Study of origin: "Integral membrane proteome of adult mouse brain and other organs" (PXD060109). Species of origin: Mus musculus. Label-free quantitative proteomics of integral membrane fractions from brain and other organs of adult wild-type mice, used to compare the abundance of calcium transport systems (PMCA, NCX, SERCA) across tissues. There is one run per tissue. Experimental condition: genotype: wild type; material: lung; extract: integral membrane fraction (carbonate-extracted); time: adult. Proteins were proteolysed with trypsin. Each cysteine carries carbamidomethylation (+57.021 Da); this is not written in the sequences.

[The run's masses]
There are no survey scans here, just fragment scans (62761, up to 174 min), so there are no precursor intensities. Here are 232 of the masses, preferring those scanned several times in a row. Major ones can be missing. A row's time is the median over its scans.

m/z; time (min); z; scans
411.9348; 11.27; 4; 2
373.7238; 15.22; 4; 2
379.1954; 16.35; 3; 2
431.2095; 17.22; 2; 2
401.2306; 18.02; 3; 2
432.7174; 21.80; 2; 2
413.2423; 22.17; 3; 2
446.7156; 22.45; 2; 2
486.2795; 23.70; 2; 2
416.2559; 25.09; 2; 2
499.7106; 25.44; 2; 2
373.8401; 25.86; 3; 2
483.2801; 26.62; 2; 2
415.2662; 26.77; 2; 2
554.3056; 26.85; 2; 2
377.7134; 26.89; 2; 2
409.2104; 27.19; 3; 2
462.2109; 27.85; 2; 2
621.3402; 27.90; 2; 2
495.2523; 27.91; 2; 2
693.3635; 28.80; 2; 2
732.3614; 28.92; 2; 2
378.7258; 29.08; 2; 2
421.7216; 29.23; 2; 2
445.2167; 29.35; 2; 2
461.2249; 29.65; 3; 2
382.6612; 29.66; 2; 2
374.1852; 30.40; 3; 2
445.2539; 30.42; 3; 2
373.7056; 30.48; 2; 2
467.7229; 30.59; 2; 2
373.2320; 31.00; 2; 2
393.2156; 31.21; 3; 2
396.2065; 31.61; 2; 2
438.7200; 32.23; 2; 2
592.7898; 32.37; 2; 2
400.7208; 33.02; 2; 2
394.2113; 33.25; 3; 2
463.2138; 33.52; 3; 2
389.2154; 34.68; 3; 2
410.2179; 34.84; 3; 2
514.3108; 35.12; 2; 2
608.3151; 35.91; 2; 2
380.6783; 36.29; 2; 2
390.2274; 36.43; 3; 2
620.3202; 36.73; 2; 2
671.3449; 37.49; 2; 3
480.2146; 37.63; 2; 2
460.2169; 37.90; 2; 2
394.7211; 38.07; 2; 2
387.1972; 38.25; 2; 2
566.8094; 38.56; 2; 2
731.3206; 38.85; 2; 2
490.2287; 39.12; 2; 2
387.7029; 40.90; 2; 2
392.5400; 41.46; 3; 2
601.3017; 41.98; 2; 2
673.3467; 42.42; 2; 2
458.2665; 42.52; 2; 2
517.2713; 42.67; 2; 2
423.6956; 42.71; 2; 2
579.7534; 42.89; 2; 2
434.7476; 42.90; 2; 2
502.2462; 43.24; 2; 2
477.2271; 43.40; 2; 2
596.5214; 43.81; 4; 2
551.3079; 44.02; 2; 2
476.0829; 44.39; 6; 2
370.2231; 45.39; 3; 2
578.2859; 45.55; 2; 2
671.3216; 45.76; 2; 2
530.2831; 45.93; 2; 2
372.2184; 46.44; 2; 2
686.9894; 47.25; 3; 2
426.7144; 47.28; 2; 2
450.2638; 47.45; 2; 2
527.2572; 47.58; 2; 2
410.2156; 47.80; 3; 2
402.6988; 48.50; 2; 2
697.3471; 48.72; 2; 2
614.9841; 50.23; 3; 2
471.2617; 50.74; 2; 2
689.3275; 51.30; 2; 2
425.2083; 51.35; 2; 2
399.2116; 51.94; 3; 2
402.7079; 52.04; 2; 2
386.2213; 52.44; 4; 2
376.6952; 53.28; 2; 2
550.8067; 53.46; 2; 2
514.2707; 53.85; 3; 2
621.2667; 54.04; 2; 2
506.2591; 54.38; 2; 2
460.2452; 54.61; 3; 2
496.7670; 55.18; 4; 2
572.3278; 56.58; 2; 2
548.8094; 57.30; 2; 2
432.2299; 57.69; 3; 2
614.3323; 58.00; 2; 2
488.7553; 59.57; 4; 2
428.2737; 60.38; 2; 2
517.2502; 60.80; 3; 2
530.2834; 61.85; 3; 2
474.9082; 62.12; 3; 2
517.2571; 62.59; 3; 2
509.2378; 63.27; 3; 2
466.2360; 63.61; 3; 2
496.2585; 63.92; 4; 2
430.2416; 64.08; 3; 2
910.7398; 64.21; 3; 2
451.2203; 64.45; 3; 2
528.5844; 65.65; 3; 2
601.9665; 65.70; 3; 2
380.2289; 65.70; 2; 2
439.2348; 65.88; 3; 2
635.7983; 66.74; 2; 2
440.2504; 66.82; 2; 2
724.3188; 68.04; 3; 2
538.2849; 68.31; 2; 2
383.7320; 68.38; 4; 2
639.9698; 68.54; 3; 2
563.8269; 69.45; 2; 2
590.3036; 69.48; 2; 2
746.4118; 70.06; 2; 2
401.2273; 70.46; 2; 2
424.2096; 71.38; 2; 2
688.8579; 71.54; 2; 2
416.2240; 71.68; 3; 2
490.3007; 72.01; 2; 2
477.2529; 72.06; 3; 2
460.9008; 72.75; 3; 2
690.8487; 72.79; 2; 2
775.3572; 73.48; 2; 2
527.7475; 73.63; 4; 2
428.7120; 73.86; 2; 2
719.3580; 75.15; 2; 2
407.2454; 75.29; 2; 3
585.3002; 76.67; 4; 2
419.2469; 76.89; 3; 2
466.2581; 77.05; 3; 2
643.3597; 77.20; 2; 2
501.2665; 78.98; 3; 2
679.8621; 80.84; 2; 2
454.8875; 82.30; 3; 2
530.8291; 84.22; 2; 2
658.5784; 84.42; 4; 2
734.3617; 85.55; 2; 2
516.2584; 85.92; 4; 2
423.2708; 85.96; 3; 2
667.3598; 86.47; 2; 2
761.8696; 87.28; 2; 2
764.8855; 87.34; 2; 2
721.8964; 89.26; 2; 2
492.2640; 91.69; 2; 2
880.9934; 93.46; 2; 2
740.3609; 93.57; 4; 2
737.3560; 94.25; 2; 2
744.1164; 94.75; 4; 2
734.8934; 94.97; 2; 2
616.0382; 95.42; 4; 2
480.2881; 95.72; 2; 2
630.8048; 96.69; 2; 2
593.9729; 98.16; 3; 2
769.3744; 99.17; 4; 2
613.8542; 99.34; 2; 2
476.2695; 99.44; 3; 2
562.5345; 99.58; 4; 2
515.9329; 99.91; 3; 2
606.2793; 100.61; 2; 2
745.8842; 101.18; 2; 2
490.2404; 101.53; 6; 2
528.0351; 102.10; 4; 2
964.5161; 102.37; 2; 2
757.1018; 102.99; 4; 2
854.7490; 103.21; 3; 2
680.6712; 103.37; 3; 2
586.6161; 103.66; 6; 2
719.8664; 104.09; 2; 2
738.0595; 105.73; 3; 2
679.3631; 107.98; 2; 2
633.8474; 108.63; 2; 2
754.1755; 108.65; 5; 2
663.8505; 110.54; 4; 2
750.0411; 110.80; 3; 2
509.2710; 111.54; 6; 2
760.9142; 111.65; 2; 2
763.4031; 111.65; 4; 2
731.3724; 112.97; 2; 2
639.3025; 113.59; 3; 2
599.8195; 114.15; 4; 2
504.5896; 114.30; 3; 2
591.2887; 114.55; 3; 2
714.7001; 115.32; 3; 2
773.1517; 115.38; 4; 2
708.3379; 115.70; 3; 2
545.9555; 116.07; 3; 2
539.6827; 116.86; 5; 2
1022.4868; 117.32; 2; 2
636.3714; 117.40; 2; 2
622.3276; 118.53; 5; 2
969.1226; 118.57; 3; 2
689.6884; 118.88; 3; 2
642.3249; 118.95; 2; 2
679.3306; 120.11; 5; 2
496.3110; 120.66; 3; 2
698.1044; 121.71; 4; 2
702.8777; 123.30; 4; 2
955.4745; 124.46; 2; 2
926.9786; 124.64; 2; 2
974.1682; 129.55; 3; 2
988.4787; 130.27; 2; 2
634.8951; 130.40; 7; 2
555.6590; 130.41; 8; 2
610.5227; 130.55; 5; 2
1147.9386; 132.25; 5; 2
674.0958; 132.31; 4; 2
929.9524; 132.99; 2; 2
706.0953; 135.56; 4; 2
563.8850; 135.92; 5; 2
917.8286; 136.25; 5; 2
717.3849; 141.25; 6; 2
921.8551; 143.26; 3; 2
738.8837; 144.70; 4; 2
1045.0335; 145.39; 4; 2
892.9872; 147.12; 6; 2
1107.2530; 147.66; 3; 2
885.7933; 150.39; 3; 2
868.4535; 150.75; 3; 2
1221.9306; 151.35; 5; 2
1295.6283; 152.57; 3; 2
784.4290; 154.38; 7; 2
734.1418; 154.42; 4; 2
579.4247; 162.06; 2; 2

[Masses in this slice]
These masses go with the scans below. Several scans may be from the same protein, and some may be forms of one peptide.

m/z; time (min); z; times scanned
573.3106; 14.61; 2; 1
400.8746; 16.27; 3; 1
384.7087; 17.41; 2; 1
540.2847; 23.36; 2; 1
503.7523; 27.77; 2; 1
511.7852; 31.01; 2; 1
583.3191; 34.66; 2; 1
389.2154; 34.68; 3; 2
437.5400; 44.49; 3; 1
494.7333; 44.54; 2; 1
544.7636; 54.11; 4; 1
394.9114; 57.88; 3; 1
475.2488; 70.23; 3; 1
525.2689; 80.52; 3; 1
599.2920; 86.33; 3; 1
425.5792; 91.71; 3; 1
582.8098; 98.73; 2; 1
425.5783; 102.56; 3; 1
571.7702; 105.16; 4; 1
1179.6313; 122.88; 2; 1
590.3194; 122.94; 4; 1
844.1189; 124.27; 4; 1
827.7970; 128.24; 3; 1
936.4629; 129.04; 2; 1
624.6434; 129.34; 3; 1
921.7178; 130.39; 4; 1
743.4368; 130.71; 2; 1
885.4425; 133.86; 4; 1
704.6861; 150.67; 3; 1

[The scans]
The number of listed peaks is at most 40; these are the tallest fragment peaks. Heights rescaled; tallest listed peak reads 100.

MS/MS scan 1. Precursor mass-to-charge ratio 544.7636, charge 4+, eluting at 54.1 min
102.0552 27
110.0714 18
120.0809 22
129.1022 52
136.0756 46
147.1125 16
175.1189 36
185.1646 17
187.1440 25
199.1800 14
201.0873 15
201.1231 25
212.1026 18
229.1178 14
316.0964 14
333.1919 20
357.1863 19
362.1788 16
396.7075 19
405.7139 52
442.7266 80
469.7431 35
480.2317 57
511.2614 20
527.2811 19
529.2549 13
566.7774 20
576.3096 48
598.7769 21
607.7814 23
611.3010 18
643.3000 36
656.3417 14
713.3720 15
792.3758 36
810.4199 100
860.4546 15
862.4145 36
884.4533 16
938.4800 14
ID: IKEEYEVAEM(+15.99)GAPHGSASVR (probable)
Protein: Interferon-induced transmembrane protein 3 (Ifitm3, Q9CQW9)
Marked peaks: y1 (175.1189); y6 (576.3096); y7 (713.3720); y7²⁺ (357.1863); y8 (810.4199); y8²⁺ (405.7139); y10 (938.4800); y10²⁺ (469.7431); y12²⁺ (607.7814); y13²⁺ (643.3000); b6 (792.3758); y8-H2O²⁺ (396.7075); y12-H2O²⁺ (598.7769); y13-CH4SO²⁺ (611.3010); internal-AE (201.0873); internal-EV-CO (201.1231); internal-EV (229.1178); imm(E) (102.0552); imm(H) (110.0714); imm(Y) (136.0756)

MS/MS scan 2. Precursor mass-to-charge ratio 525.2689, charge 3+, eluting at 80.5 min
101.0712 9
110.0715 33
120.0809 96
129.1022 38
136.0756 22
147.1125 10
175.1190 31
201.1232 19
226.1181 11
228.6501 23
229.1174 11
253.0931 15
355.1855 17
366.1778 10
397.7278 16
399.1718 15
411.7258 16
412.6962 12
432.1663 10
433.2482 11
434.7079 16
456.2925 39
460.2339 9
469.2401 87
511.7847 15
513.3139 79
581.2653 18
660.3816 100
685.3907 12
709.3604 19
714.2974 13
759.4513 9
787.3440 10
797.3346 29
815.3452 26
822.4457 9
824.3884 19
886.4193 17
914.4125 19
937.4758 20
ID: DCRPGAGTVFGPALR (secure)
Protein: Steryl-sulfatase (Sts, P50427)
Marked peaks: y1 (175.1190); y4 (456.2925); y4²⁺ (228.6501); y5 (513.3139); y6 (660.3816); y7 (759.4513); b3 (432.1663); b7 (714.2974); b8 (815.3452); b9 (914.4125); b8-H2O (797.3346); b8-H2O²⁺ (399.1718); a9 (886.4193); internal-TV (201.1232); internal-PGA (226.1181); imm(F) (120.0809)

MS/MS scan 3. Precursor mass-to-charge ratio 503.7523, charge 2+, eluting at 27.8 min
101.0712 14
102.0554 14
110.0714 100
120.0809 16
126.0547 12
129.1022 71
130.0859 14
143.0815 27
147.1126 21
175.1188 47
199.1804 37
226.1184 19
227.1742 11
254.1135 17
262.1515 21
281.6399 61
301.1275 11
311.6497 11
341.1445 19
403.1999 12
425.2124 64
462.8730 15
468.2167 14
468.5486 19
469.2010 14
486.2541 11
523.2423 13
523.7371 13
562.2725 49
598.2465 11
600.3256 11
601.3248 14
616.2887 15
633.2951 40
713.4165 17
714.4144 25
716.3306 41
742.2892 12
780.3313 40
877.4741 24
ID: LLM(+15.99)NSEQR (probable)
Protein: Guided entry of tail-anchored proteins factor CAMLG (Camlg, P49070)
Marked peaks: y1 (175.1188); y5 (633.2951); y6 (780.3313); b2 (227.1742); y6-CH4SO (716.3306); a2 (199.1804); imm(Q) (101.0712); imm(E) (102.0554)

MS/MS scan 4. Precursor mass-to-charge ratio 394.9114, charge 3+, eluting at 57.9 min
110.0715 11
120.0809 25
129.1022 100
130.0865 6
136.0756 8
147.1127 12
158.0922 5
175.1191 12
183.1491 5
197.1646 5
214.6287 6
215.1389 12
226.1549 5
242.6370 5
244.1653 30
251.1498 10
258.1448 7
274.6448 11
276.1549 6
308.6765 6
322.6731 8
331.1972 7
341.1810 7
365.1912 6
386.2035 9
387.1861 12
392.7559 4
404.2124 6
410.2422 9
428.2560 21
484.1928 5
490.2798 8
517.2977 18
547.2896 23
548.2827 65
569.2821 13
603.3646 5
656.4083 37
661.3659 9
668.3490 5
ID: none found

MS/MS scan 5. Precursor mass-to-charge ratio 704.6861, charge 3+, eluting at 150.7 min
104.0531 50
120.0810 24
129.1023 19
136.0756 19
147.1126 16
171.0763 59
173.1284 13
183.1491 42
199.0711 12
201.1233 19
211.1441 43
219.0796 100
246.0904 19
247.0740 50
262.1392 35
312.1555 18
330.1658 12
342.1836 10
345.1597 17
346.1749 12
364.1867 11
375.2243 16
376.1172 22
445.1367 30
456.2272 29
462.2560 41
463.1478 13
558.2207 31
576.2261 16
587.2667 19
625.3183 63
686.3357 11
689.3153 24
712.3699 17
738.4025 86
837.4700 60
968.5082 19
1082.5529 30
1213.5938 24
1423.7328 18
ID: DMESLLPLMNMVIYSIDK (secure)
Protein: PAT complex subunit CCDC47 (Ccdc47, Q9D024)
Marked peaks: y1 (147.1126); y2 (262.1392); y3 (375.2243); y4 (462.2560); y5 (625.3183); y6 (738.4025); y7 (837.4700); y8 (968.5082); y9 (1082.5529); y10 (1213.5938); y12 (1423.7328); y12²⁺ (712.3699); b2 (247.0740); b3 (376.1172); b4 (463.1478); b6 (689.3153); y1-H2O (129.1023); b4-H2O (445.1367); b5-H2O (558.2207); a2 (219.0796); internal-SL-CO (173.1284); internal-LP-CO (183.1491); internal-SL (201.1233); internal-LP (211.1441); internal-MN (246.0904); internal-ESL-H2O (312.1555); internal-ESL (330.1658); internal-PLM (342.1836); internal-NMV (345.1597); internal-IYS-H2O (346.1749); internal-IYS (364.1867); internal-PLMN (456.2272); internal-PLMNM (587.2667); internal-PLMNMV (686.3357); imm(M) (104.0531); imm(Y) (136.0756)

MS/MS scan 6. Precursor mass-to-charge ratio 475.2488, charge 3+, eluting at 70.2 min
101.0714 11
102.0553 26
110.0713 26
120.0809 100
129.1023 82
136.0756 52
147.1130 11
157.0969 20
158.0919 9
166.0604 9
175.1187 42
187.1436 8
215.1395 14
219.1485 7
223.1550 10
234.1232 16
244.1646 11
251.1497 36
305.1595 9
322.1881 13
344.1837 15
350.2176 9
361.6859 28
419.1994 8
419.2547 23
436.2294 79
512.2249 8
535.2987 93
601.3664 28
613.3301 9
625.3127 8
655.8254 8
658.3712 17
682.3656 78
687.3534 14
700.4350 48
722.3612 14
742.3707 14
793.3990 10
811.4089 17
ID: LKENQEFVNFR (secure)
Protein: Protein NipSnap homolog 2 (Nipsnap2, O55126)
Marked peaks: y1 (175.1187); y2 (322.1881); y3 (436.2294); y4 (535.2987); y5 (682.3656); y6 (811.4089); y10²⁺ (655.8254); b5 (613.3301); b6 (742.3707); b10²⁺ (625.3127); y1-NH3 (158.0919); y2-NH3 (305.1595); y3-NH3 (419.1994); y6-H2O (793.3990); imm(Q) (101.0714); imm(E) (102.0553); imm(F) (120.0809)

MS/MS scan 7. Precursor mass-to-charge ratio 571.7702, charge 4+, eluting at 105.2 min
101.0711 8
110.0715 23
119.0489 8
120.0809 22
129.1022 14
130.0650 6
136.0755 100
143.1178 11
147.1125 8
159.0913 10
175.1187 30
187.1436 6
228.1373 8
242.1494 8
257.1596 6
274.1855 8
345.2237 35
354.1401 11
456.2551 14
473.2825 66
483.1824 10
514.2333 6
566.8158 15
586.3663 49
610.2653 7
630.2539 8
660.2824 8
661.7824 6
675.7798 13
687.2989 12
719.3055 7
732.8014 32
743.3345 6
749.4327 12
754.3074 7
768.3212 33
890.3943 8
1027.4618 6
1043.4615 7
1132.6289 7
ID: SEHEFLFHYCNAYLQAVR (secure)
Protein: Steryl-sulfatase (Sts, P50427)
Marked peaks: y1 (175.1187); y2 (274.1855); y3 (345.2237); y4 (473.2825); y5 (586.3663); y6 (749.4327); b3 (354.1401); b4 (483.1824); b5 (630.2539); b6 (743.3345); b7 (890.3943); b8 (1027.4618); b8²⁺ (514.2333); b10²⁺ (675.7798); b11²⁺ (732.8014); b12²⁺ (768.3212); y2-NH3 (257.1596); y4-NH3 (456.2551); internal-LQ (242.1494); imm(Q) (101.0711); imm(H) (110.0715); imm(F) (120.0809); imm(Y) (136.0755)

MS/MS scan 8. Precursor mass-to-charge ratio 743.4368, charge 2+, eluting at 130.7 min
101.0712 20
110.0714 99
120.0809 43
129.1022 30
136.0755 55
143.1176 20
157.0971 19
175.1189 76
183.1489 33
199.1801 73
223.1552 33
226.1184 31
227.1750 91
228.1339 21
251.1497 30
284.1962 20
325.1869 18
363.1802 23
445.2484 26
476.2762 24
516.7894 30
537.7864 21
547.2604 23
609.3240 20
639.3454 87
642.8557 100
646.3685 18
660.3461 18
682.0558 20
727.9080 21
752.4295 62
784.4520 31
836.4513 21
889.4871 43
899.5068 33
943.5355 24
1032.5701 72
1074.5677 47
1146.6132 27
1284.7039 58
ID: ILLNPVQVFDVTK (probable)
Protein: Diacylglycerol kinase epsilon (Dgke, Q9R1C6)
Marked peaks: y5 (609.3240); y7 (836.4513); y9 (1032.5701); y9²⁺ (516.7894); y10 (1146.6132); b2 (227.1750); y1-H2O (129.1022); a2 (199.1801); internal-LNP (325.1869); imm(Q) (101.0712); imm(F) (120.0809)

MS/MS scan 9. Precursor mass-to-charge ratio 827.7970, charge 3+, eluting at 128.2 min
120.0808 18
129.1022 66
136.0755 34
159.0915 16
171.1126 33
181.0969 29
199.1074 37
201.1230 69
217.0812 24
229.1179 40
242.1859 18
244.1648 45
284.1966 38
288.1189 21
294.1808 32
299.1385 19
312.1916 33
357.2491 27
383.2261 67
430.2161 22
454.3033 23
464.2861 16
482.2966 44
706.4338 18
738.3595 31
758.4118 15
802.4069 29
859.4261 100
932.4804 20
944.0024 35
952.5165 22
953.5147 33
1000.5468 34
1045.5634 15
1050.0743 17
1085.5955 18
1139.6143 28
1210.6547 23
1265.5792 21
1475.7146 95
ID: unidentified

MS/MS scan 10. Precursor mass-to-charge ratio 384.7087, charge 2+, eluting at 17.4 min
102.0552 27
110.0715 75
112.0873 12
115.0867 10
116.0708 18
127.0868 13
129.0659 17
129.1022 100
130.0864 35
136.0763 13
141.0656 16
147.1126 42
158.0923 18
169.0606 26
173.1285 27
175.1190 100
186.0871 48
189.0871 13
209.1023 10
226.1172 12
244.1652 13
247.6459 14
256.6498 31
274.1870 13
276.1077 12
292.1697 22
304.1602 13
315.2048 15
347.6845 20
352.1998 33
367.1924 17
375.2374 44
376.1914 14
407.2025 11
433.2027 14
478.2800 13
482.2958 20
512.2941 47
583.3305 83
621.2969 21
ID: GQAHTVR (secure)
Protein: Diacylglycerol kinase epsilon (Dgke, Q9R1C6)
Marked peaks: y1 (175.1190); y2 (274.1870); y3 (375.2374); y4 (512.2941); y4²⁺ (256.6498); y5 (583.3305); y5²⁺ (292.1697); b2 (186.0871); y4-H2O²⁺ (247.6459); y6-NH3²⁺ (347.6845); b2-NH3 (169.0606); a2 (158.0923); precursor-NH3²⁺ (376.1914); internal-AH (209.1023); imm(H) (110.0715); imm(R-NH3) (112.0873)

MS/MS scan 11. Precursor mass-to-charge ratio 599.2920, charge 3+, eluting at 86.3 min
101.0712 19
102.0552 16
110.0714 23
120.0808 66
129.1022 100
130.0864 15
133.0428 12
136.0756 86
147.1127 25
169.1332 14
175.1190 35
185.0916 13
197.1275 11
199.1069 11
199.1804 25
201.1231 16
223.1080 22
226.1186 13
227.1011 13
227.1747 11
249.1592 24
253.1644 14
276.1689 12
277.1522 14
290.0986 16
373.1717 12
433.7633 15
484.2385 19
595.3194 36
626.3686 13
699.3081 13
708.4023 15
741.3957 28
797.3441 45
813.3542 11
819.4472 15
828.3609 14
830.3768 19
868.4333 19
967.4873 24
ID: unassigned

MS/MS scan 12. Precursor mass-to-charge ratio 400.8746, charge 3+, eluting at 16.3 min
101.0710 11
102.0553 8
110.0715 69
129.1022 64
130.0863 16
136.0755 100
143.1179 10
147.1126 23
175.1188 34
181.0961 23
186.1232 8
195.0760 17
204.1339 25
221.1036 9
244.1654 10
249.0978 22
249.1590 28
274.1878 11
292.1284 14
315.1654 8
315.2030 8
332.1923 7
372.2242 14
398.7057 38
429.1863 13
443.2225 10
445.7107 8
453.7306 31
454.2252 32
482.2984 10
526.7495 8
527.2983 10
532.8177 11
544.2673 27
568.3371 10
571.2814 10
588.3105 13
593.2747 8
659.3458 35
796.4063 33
ID: LYQHAQQQGK (secure)
Protein: Latent-transforming growth factor beta-binding protein 1 (Ltbp1, Q8CG19)
Marked peaks: y1 (147.1126); y2 (204.1339); y3 (332.1923); y5 (588.3105); y6 (659.3458); y7 (796.4063); y7²⁺ (398.7057); y9²⁺ (544.2673); y1-H2O (129.1022); y1-NH3 (130.0863); y2-H2O (186.1232); y3-NH3 (315.1654); y4-NH3 (443.2225); y5-NH3 (571.2814); y8-NH3²⁺ (454.2252); a2 (249.1590); internal-YQ (292.1284); internal-YQH (429.1863); imm(Q) (101.0710); imm(H) (110.0715); imm(Y) (136.0755)

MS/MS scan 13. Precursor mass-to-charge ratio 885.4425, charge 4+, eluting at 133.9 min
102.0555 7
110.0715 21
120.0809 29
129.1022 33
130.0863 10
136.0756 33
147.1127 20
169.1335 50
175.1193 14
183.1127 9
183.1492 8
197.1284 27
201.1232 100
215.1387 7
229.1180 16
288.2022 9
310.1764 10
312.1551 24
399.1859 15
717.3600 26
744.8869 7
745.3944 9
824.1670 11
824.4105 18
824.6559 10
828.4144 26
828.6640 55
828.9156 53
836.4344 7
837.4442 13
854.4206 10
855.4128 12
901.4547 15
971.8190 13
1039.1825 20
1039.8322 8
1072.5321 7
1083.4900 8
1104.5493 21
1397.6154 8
ID: DIPVDSPELKEVLGHSIAQLNAENDHPFYYK (probable)
Protein: Kininogen-1 (Kng1, O08677)
Marked peaks: y1 (147.1127); y2 (310.1764); y5 (717.3600); y6 (854.4206); y8 (1083.4900); y11 (1397.6154); y29⁴⁺ (828.4144); b2 (229.1180); y1-H2O (129.1022); y1-NH3 (130.0863); a2 (201.1232); internal-PVD (312.1551); internal-PVDS (399.1859); imm(E) (102.0555); imm(H) (110.0715); imm(F) (120.0809); imm(Y) (136.0756); y29⁴⁺ M+1 (828.6640); y29⁴⁺ M+2 (828.9156)

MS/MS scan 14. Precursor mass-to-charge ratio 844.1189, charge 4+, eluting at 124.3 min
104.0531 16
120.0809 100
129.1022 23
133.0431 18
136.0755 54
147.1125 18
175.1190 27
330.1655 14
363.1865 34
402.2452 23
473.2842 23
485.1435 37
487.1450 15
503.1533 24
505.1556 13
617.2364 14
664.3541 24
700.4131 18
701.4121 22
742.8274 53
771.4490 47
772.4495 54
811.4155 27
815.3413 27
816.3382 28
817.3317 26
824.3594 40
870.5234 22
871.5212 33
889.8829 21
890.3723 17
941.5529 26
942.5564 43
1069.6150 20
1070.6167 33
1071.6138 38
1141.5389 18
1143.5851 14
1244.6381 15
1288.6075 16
ID: KSDGVHTIETEDGDYMFCFDNTFSTISEK (probable)
Protein: Transmembrane emp24 domain-containing protein 5 (Tmed5, Q9CXE7)
Marked peaks: y1 (147.1125); y3 (363.1865); y6 (664.3541); y7 (811.4155); y10 (1141.5389); y11 (1288.6075); b14²⁺ (742.8274); b15²⁺ (824.3594); b16²⁺ (889.8829); y1-H2O (129.1022); b15-H2O²⁺ (815.3413); internal-ISE (330.1655); imm(M) (104.0531); imm(F) (120.0809); imm(C(cam)) (133.0431); imm(Y) (136.0755)

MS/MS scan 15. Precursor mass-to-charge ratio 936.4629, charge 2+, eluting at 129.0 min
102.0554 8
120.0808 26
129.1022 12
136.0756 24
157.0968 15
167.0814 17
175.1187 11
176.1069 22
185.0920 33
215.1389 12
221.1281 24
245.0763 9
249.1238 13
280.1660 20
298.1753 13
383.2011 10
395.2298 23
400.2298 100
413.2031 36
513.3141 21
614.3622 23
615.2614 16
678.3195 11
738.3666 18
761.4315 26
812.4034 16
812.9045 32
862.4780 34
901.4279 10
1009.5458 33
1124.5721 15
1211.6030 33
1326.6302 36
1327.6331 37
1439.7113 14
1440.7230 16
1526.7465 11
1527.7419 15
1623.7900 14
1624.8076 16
ID: FTPSLDSDFTFTLPAGR (secure)
Protein: Transmembrane emp24 domain-containing protein 5 (Tmed5, Q9CXE7)
Marked peaks: y1 (175.1187); y4 (400.2298); y5 (513.3141); y6 (614.3622); y7 (761.4315); y8 (862.4780); y9 (1009.5458); y10 (1124.5721); y11 (1211.6030); y12 (1326.6302); y13 (1439.7113); y14 (1526.7465); y15 (1623.7900); y15²⁺ (812.4034); b2 (249.1238); y4-NH3 (383.2011); a2 (221.1281); internal-PS-CO (157.0968); internal-PS-H2O (167.0814); internal-PS (185.0920); internal-TL (215.1389); internal-PSL-H2O (280.1660); internal-PSL (298.1753); internal-PSLD (413.2031); internal-PSLDSD (615.2614); imm(F) (120.0808); y12 M+1 (1327.6331); y13 M+1 (1440.7230); y14 M+1 (1527.7419)

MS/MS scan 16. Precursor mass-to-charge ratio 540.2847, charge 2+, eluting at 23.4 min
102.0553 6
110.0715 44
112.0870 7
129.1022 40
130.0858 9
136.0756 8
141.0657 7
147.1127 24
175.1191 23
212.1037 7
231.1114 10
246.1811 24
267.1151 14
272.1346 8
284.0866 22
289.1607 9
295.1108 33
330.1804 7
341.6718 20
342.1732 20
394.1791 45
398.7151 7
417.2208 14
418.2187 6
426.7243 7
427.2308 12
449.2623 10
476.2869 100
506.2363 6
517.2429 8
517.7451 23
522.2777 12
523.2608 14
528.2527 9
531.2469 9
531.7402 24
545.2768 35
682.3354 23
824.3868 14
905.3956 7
ID: no peptide assigned

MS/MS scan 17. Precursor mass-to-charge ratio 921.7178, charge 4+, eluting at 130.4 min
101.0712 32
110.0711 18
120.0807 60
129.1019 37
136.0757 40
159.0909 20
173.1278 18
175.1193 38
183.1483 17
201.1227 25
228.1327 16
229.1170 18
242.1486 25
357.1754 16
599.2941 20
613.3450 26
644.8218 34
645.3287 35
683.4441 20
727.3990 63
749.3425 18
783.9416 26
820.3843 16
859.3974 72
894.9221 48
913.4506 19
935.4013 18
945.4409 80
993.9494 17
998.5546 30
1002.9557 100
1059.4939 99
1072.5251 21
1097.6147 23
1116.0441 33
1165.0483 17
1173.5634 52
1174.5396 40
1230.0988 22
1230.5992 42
ID: unidentified

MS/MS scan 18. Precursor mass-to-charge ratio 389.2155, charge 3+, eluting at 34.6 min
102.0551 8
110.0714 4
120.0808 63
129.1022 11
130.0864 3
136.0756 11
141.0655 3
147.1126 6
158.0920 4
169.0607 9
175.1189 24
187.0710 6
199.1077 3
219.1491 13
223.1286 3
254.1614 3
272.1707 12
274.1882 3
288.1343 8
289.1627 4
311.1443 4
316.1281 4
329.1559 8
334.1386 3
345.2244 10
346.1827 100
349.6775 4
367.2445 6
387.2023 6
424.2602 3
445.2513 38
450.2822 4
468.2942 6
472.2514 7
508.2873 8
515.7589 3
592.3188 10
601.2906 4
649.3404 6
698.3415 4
ID: RPLTPEAEPR (secure)
Protein: Steryl-sulfatase (Sts, P50427)
Marked peaks: y1 (175.1189); y2 (272.1707); y4 (472.2514); y5 (601.2906); y6 (698.3415); y6²⁺ (349.6775); b2 (254.1614); b3 (367.2445); b4 (468.2942); y1-NH3 (158.0920); b4-H2O (450.2822); imm(E) (102.0551)

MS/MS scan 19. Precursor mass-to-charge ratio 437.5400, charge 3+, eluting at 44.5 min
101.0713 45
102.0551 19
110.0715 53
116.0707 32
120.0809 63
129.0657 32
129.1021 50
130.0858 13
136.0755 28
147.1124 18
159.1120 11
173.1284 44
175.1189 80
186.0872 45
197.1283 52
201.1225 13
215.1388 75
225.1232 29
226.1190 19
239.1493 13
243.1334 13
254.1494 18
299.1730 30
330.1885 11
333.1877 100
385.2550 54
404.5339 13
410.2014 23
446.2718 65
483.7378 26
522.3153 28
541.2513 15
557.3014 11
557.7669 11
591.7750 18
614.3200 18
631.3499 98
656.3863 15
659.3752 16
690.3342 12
ID: GATDFCHHPLR (secure)
Protein: Steryl-sulfatase (Sts, P50427)
Marked peaks: y1 (175.1189); y3 (385.2550); y4 (522.3153); y5 (659.3752); y5²⁺ (330.1885); y6²⁺ (410.2014); y7²⁺ (483.7378); y8²⁺ (541.2513); y9²⁺ (591.7750); b2 (129.0657); a2 (101.0713); imm(H) (110.0715); imm(F) (120.0809)

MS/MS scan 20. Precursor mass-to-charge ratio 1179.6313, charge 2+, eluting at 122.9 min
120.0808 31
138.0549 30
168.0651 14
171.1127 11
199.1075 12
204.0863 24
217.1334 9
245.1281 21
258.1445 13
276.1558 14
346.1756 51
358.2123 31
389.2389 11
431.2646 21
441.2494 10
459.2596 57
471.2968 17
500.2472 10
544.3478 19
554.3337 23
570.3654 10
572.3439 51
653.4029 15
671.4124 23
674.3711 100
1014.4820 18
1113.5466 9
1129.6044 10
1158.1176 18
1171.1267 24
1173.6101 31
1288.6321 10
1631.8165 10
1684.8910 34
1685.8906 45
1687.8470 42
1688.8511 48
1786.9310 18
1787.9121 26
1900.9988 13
ID: TPFLLVGTQIDLRDDPSTIEK (secure)
Protein: Cell division control protein 42 homolog (Cdc42, P60766)
Marked peaks: y2 (276.1558); y3 (389.2389); y6 (674.3711); y10 (1173.6101); y11 (1288.6321); y15 (1687.8470); y16 (1786.9310); b2 (199.1075); b3 (346.1756); b4 (459.2596); b5 (572.3439); b6 (671.4124); b15 (1684.8910); y2-H2O (258.1445); b4-H2O (441.2494); b5-H2O (554.3337); b6-H2O (653.4029); a2 (171.1127); a4 (431.2646); a5 (544.3478); precursor-NH3²⁺ (1171.1267); internal-PF-CO (217.1334); internal-PF (245.1281); internal-PFL (358.2123); internal-PFLL (471.2968); internal-DLRD (500.2472); internal-PFLLV (570.3654); imm(F) (120.0808); b15 M+1 (1685.8906); y15 M+1 (1688.8511)

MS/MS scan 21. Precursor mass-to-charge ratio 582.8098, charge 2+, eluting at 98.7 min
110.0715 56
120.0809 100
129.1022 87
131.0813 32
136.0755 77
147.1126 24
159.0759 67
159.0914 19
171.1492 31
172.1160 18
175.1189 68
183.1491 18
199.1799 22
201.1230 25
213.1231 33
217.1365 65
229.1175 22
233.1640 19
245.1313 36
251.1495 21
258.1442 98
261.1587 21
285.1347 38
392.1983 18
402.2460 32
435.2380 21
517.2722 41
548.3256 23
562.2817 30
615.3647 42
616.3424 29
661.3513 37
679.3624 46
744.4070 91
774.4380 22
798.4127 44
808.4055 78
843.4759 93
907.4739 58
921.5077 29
ID: SAVVEMLIM(+15.99)R (secure)
Protein: Scaffold protein ILK (Ilk, O55222)
Marked peaks: y1 (175.1189); y3 (435.2380); y4 (548.3256); y5 (679.3624); y6 (808.4055); y7 (907.4739); b2 (159.0759); b3 (258.1442); y5-CH4SO (615.3647); y6-CH4SO (744.4070); y7-CH4SO (843.4759); a2 (131.0813)
Likely interfering peptide: MLFLVAQDTK (2+, m/z 583.32): y1 (147.1126); b2 (245.1313); b3 (392.1983); y5 (562.2817); y6 (661.3513); y7 (774.4380); y8 (921.5077)

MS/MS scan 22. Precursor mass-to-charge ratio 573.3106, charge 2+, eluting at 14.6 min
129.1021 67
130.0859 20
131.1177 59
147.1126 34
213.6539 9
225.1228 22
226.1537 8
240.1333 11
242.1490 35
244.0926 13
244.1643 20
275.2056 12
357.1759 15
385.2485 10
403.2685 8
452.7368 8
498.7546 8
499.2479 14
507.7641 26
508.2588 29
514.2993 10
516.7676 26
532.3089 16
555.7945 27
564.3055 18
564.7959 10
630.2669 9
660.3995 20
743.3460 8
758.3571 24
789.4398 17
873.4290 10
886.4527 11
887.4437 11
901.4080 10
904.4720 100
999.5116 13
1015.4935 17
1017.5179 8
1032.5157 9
ID: KEVQEEQKK (probable)
Protein: NAD(P)H dehydrogenase [quinone] 1 (Nqo1, Q64669)
Marked peaks: y1 (147.1126); y2 (275.2056); y3 (403.2685); y4 (532.3089); y8 (1017.5179); b6 (743.3460); b8 (999.5116); y1-H2O (129.1021); y1-NH3 (130.0859); y4-H2O (514.2993); b2-H2O (240.1333); precursor-H2O²⁺ (564.3055); precursor-NH3²⁺ (564.7959); internal-EVQ (357.1759)

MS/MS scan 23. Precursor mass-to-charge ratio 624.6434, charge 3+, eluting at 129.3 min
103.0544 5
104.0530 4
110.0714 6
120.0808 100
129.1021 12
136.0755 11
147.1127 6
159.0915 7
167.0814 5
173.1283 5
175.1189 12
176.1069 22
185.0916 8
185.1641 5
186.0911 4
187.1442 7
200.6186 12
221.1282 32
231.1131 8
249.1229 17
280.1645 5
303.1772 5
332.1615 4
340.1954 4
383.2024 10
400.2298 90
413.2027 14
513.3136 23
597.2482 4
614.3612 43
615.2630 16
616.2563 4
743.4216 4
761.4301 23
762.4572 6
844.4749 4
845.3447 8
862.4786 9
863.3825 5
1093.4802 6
The same neutral mass as scan 15, in a different charge state and at about the same time. The peaks in common include scan 15's b2, y1, y4, y5, y6, y7 and y8.
ID: FTPSLDSDFTFTLPAGR (secure)
Protein: Transmembrane emp24 domain-containing protein 5 (Tmed5, Q9CXE7)
Marked peaks: y1 (175.1189); y3 (303.1772); y4 (400.2298); y4²⁺ (200.6186); y5 (513.3136); y6 (614.3612); y7 (761.4301); y8 (862.4786); b2 (249.1229); b8 (863.3825); y4-NH3 (383.2024); y7-H2O (743.4216); y8-H2O (844.4749); b2-H2O (231.1131); b10-H2O (1093.4802); a2 (221.1282); internal-PS-H2O (167.0814); internal-PS (185.0916); internal-PSLD (413.2027); internal-PSLDSD (615.2630); imm(F) (120.0808)

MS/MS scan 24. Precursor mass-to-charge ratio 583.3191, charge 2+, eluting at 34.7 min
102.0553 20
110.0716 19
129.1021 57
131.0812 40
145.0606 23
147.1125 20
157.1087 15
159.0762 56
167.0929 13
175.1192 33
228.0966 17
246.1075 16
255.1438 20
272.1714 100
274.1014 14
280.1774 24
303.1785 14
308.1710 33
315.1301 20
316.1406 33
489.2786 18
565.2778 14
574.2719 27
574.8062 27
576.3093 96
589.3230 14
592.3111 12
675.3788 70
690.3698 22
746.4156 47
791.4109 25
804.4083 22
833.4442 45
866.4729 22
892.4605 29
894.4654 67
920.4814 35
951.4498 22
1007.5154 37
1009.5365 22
ID: RPLTPEAEPR (probable)
Protein: Steryl-sulfatase (Sts, P50427)
Marked peaks: y1 (175.1192); y2 (272.1714); y9 (1009.5365); b8 (894.4654); y1-H2O (157.1087); y2-NH3 (255.1438); a8 (866.4729); precursor-NH3²⁺ (574.8062); imm(E) (102.0553)

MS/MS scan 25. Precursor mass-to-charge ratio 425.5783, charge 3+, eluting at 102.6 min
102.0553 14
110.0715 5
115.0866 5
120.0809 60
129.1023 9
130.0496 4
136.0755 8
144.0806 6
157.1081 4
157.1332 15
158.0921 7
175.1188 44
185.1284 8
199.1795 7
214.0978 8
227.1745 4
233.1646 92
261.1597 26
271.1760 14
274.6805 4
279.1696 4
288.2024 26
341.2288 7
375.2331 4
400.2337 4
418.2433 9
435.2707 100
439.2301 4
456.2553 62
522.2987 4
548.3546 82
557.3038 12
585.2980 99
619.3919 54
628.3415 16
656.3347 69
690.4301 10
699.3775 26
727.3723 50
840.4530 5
ID: RLADEAALFLR (secure)
Protein: Steryl-sulfatase (Sts, P50427)
Marked peaks: y1 (175.1188); y2 (288.2024); y3 (435.2707); y4 (548.3546); y4²⁺ (274.6805); y5 (619.3919); y6 (690.4301); b3 (341.2288); b4 (456.2553); b5 (585.2980); b6 (656.3347); b7 (727.3723); b8 (840.4530); y1-H2O (157.1081); y1-NH3 (158.0921); y2-NH3 (271.1760); y3-NH3 (418.2433); b4-NH3 (439.2301); a5 (557.3038); a6 (628.3415); a7 (699.3775); internal-LA-CO (157.1332); internal-LA (185.1284); internal-LF-CO (233.1646); internal-LF (261.1597); imm(E) (102.0553); imm(F) (120.0809)

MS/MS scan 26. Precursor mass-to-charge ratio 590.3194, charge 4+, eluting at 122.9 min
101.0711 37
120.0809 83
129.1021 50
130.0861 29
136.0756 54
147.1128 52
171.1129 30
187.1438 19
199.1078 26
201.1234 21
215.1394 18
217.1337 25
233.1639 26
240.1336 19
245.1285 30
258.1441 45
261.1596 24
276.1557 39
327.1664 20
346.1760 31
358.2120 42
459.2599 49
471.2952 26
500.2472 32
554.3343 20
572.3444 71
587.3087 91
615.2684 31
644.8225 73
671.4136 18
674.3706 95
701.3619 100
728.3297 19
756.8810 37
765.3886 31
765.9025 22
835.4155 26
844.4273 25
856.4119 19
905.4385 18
The same neutral mass as scan 20, at another charge and at about the same time. Recurring here: scan 20's b2, b3, b4, b5, b6, y2 and y6.
ID: TPFLLVGTQIDLRDDPSTIEK (secure)
Protein: Cell division control protein 42 homolog (Cdc42, P60766)
Marked peaks: y1 (147.1128); y2 (276.1557); y6 (674.3706); y10²⁺ (587.3087); y11²⁺ (644.8225); y12²⁺ (701.3619); y13²⁺ (765.3886); y15²⁺ (844.4273); b2 (199.1078); b3 (346.1760); b4 (459.2599); b5 (572.3444); b6 (671.4136); y1-H2O (129.1021); y1-NH3 (130.0861); y2-H2O (258.1441); y13-NH3²⁺ (756.8810); y15-H2O²⁺ (835.4155); b5-H2O (554.3343); a2 (171.1129); internal-TI-CO (187.1438); internal-TI (215.1394); internal-PF-CO (217.1337); internal-FL-CO (233.1639); internal-PF (245.1285); internal-FL (261.1596); internal-PFL (358.2120); internal-PFLL (471.2952); internal-DLRD (500.2472); imm(Q) (101.0711); imm(F) (120.0809)

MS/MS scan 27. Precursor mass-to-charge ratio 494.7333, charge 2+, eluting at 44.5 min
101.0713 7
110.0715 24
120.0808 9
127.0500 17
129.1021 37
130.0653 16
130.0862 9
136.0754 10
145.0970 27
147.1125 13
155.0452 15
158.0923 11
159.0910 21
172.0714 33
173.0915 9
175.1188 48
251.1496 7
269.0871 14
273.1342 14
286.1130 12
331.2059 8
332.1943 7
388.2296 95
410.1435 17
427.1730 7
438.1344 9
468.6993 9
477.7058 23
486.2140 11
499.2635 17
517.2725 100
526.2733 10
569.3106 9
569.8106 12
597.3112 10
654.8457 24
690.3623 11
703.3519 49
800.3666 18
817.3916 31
ID: GNNWEGGVR (secure)
Protein: Steryl-sulfatase (Sts, P50427)
Marked peaks: y1 (175.1188); y3 (331.2059); y4 (388.2296); y5 (517.2725); y6 (703.3519); y7 (817.3916); b2 (172.0714); b3 (286.1130); y1-NH3 (158.0923); y5-H2O (499.2635); y7-NH3 (800.3666); b2-NH3 (155.0452); b3-NH3 (269.0871); precursor-NH3²⁺ (486.2140); imm(W) (159.0910)

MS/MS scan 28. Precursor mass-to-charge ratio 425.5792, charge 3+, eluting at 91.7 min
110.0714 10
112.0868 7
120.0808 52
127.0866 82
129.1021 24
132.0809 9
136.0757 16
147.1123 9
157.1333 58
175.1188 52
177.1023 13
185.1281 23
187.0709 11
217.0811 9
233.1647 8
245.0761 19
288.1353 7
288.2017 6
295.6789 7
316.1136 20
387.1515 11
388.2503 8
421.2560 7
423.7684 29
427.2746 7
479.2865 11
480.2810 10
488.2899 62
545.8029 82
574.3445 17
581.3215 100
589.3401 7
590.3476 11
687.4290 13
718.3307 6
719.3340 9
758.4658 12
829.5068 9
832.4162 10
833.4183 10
ID: LADEAALFLRR (secure)
Protein: Steryl-sulfatase (Sts, P50427)
Marked peaks: y1 (175.1188); y6²⁺ (388.2503); y7²⁺ (423.7684); y8²⁺ (488.2899); y9²⁺ (545.8029); y10²⁺ (581.3215); b2 (185.1281); y3-NH3 (427.2746); y4-NH3 (574.3445); y5-NH3 (687.4290); y6-NH3 (758.4658); y7-NH3 (829.5068); y8-H2O²⁺ (479.2865); a2 (157.1333); internal-AD (187.0709); internal-DE-CO (217.0811); internal-DE (245.0761); internal-ADE (316.1136); internal-ADEA (387.1515); imm(R-NH3) (112.0868); imm(F) (120.0808)

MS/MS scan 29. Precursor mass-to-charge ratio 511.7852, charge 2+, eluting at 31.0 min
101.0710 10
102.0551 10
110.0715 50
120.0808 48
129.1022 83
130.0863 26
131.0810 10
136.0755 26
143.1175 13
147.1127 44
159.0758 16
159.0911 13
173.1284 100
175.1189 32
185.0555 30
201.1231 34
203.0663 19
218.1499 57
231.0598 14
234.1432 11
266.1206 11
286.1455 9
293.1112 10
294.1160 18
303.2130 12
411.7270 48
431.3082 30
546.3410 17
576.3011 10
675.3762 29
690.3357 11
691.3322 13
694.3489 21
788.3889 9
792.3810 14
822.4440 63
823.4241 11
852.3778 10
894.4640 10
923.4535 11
ID: SLFEDKRK (secure)
Protein: Transmembrane emp24 domain-containing protein 5 (Tmed5, Q9CXE7)
Marked peaks: y1 (147.1127); y2 (303.2130); y3 (431.3082); y4 (546.3410); y5 (675.3762); y6 (822.4440); y6²⁺ (411.7270); b2 (201.1231); y1-H2O (129.1022); y1-NH3 (130.0863); a2 (173.1284); imm(E) (102.0551); imm(F) (120.0808)

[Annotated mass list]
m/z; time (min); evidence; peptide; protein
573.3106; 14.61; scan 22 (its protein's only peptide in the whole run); KEVQEEQKK; Nqo1 (rests on one peptide)
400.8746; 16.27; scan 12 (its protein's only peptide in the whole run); LYQHAQQQGK; Ltbp1 (rests on one peptide)
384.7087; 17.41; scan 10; GQAHTVR; Dgke
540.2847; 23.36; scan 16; unlabelled; -
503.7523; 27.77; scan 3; LLM(+15.99)NSEQR; Camlg
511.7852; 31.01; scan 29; SLFEDKRK; Tmed5
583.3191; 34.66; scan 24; RPLTPEAEPR; Sts
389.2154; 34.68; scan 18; RPLTPEAEPR; Sts
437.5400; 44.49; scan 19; GATDFCHHPLR; Sts
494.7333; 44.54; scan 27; GNNWEGGVR; Sts
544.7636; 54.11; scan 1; IKEEYEVAEM(+15.99)GAPHGSASVR; Ifitm3
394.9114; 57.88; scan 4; unlabelled; -
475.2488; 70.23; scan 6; LKENQEFVNFR; Nipsnap2
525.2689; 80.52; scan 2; DCRPGAGTVFGPALR; Sts
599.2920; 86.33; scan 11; unlabelled; -
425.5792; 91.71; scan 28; LADEAALFLRR; Sts
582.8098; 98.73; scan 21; SAVVEMLIM(+15.99)R; Ilk
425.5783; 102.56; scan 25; RLADEAALFLR; Sts
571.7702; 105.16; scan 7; SEHEFLFHYCNAYLQAVR; Sts
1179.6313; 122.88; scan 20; TPFLLVGTQIDLRDDPSTIEK; Cdc42
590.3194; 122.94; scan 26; TPFLLVGTQIDLRDDPSTIEK; Cdc42
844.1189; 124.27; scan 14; KSDGVHTIETEDGDYMFCFDNTFSTISEK; Tmed5
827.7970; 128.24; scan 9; unlabelled; -
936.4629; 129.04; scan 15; FTPSLDSDFTFTLPAGR; Tmed5
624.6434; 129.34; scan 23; FTPSLDSDFTFTLPAGR; Tmed5
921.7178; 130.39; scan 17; unlabelled; -
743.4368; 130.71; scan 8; ILLNPVQVFDVTK; Dgke
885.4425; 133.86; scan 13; DIPVDSPELKEVLGHSIAQLNAENDHPFYYK; Kng1
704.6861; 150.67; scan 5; DMESLLPLMNMVIYSIDK; Ccdc47

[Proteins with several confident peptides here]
- Scans 2, 7, 18, 19, 24, 25, 27 and 28: 7 peptides of Steryl-sulfatase (Sts, P50427). These scans cover residues 151-161, 177-191, 271-282, 377-385, 445-462 and 520-529 of its 624 residues.
- Scans 8 and 10: 2 peptides of Diacylglycerol kinase epsilon (Dgke, Q9R1C6). These scans cover residues 239-251 and 499-505 of its 564 residues.
- Scans 14, 15, 23 and 29: 3 peptides of Transmembrane emp24 domain-containing protein 5 (Tmed5, Q9CXE7). These scans cover residues 28-44, 90-118 and 219-226 of its 229 residues.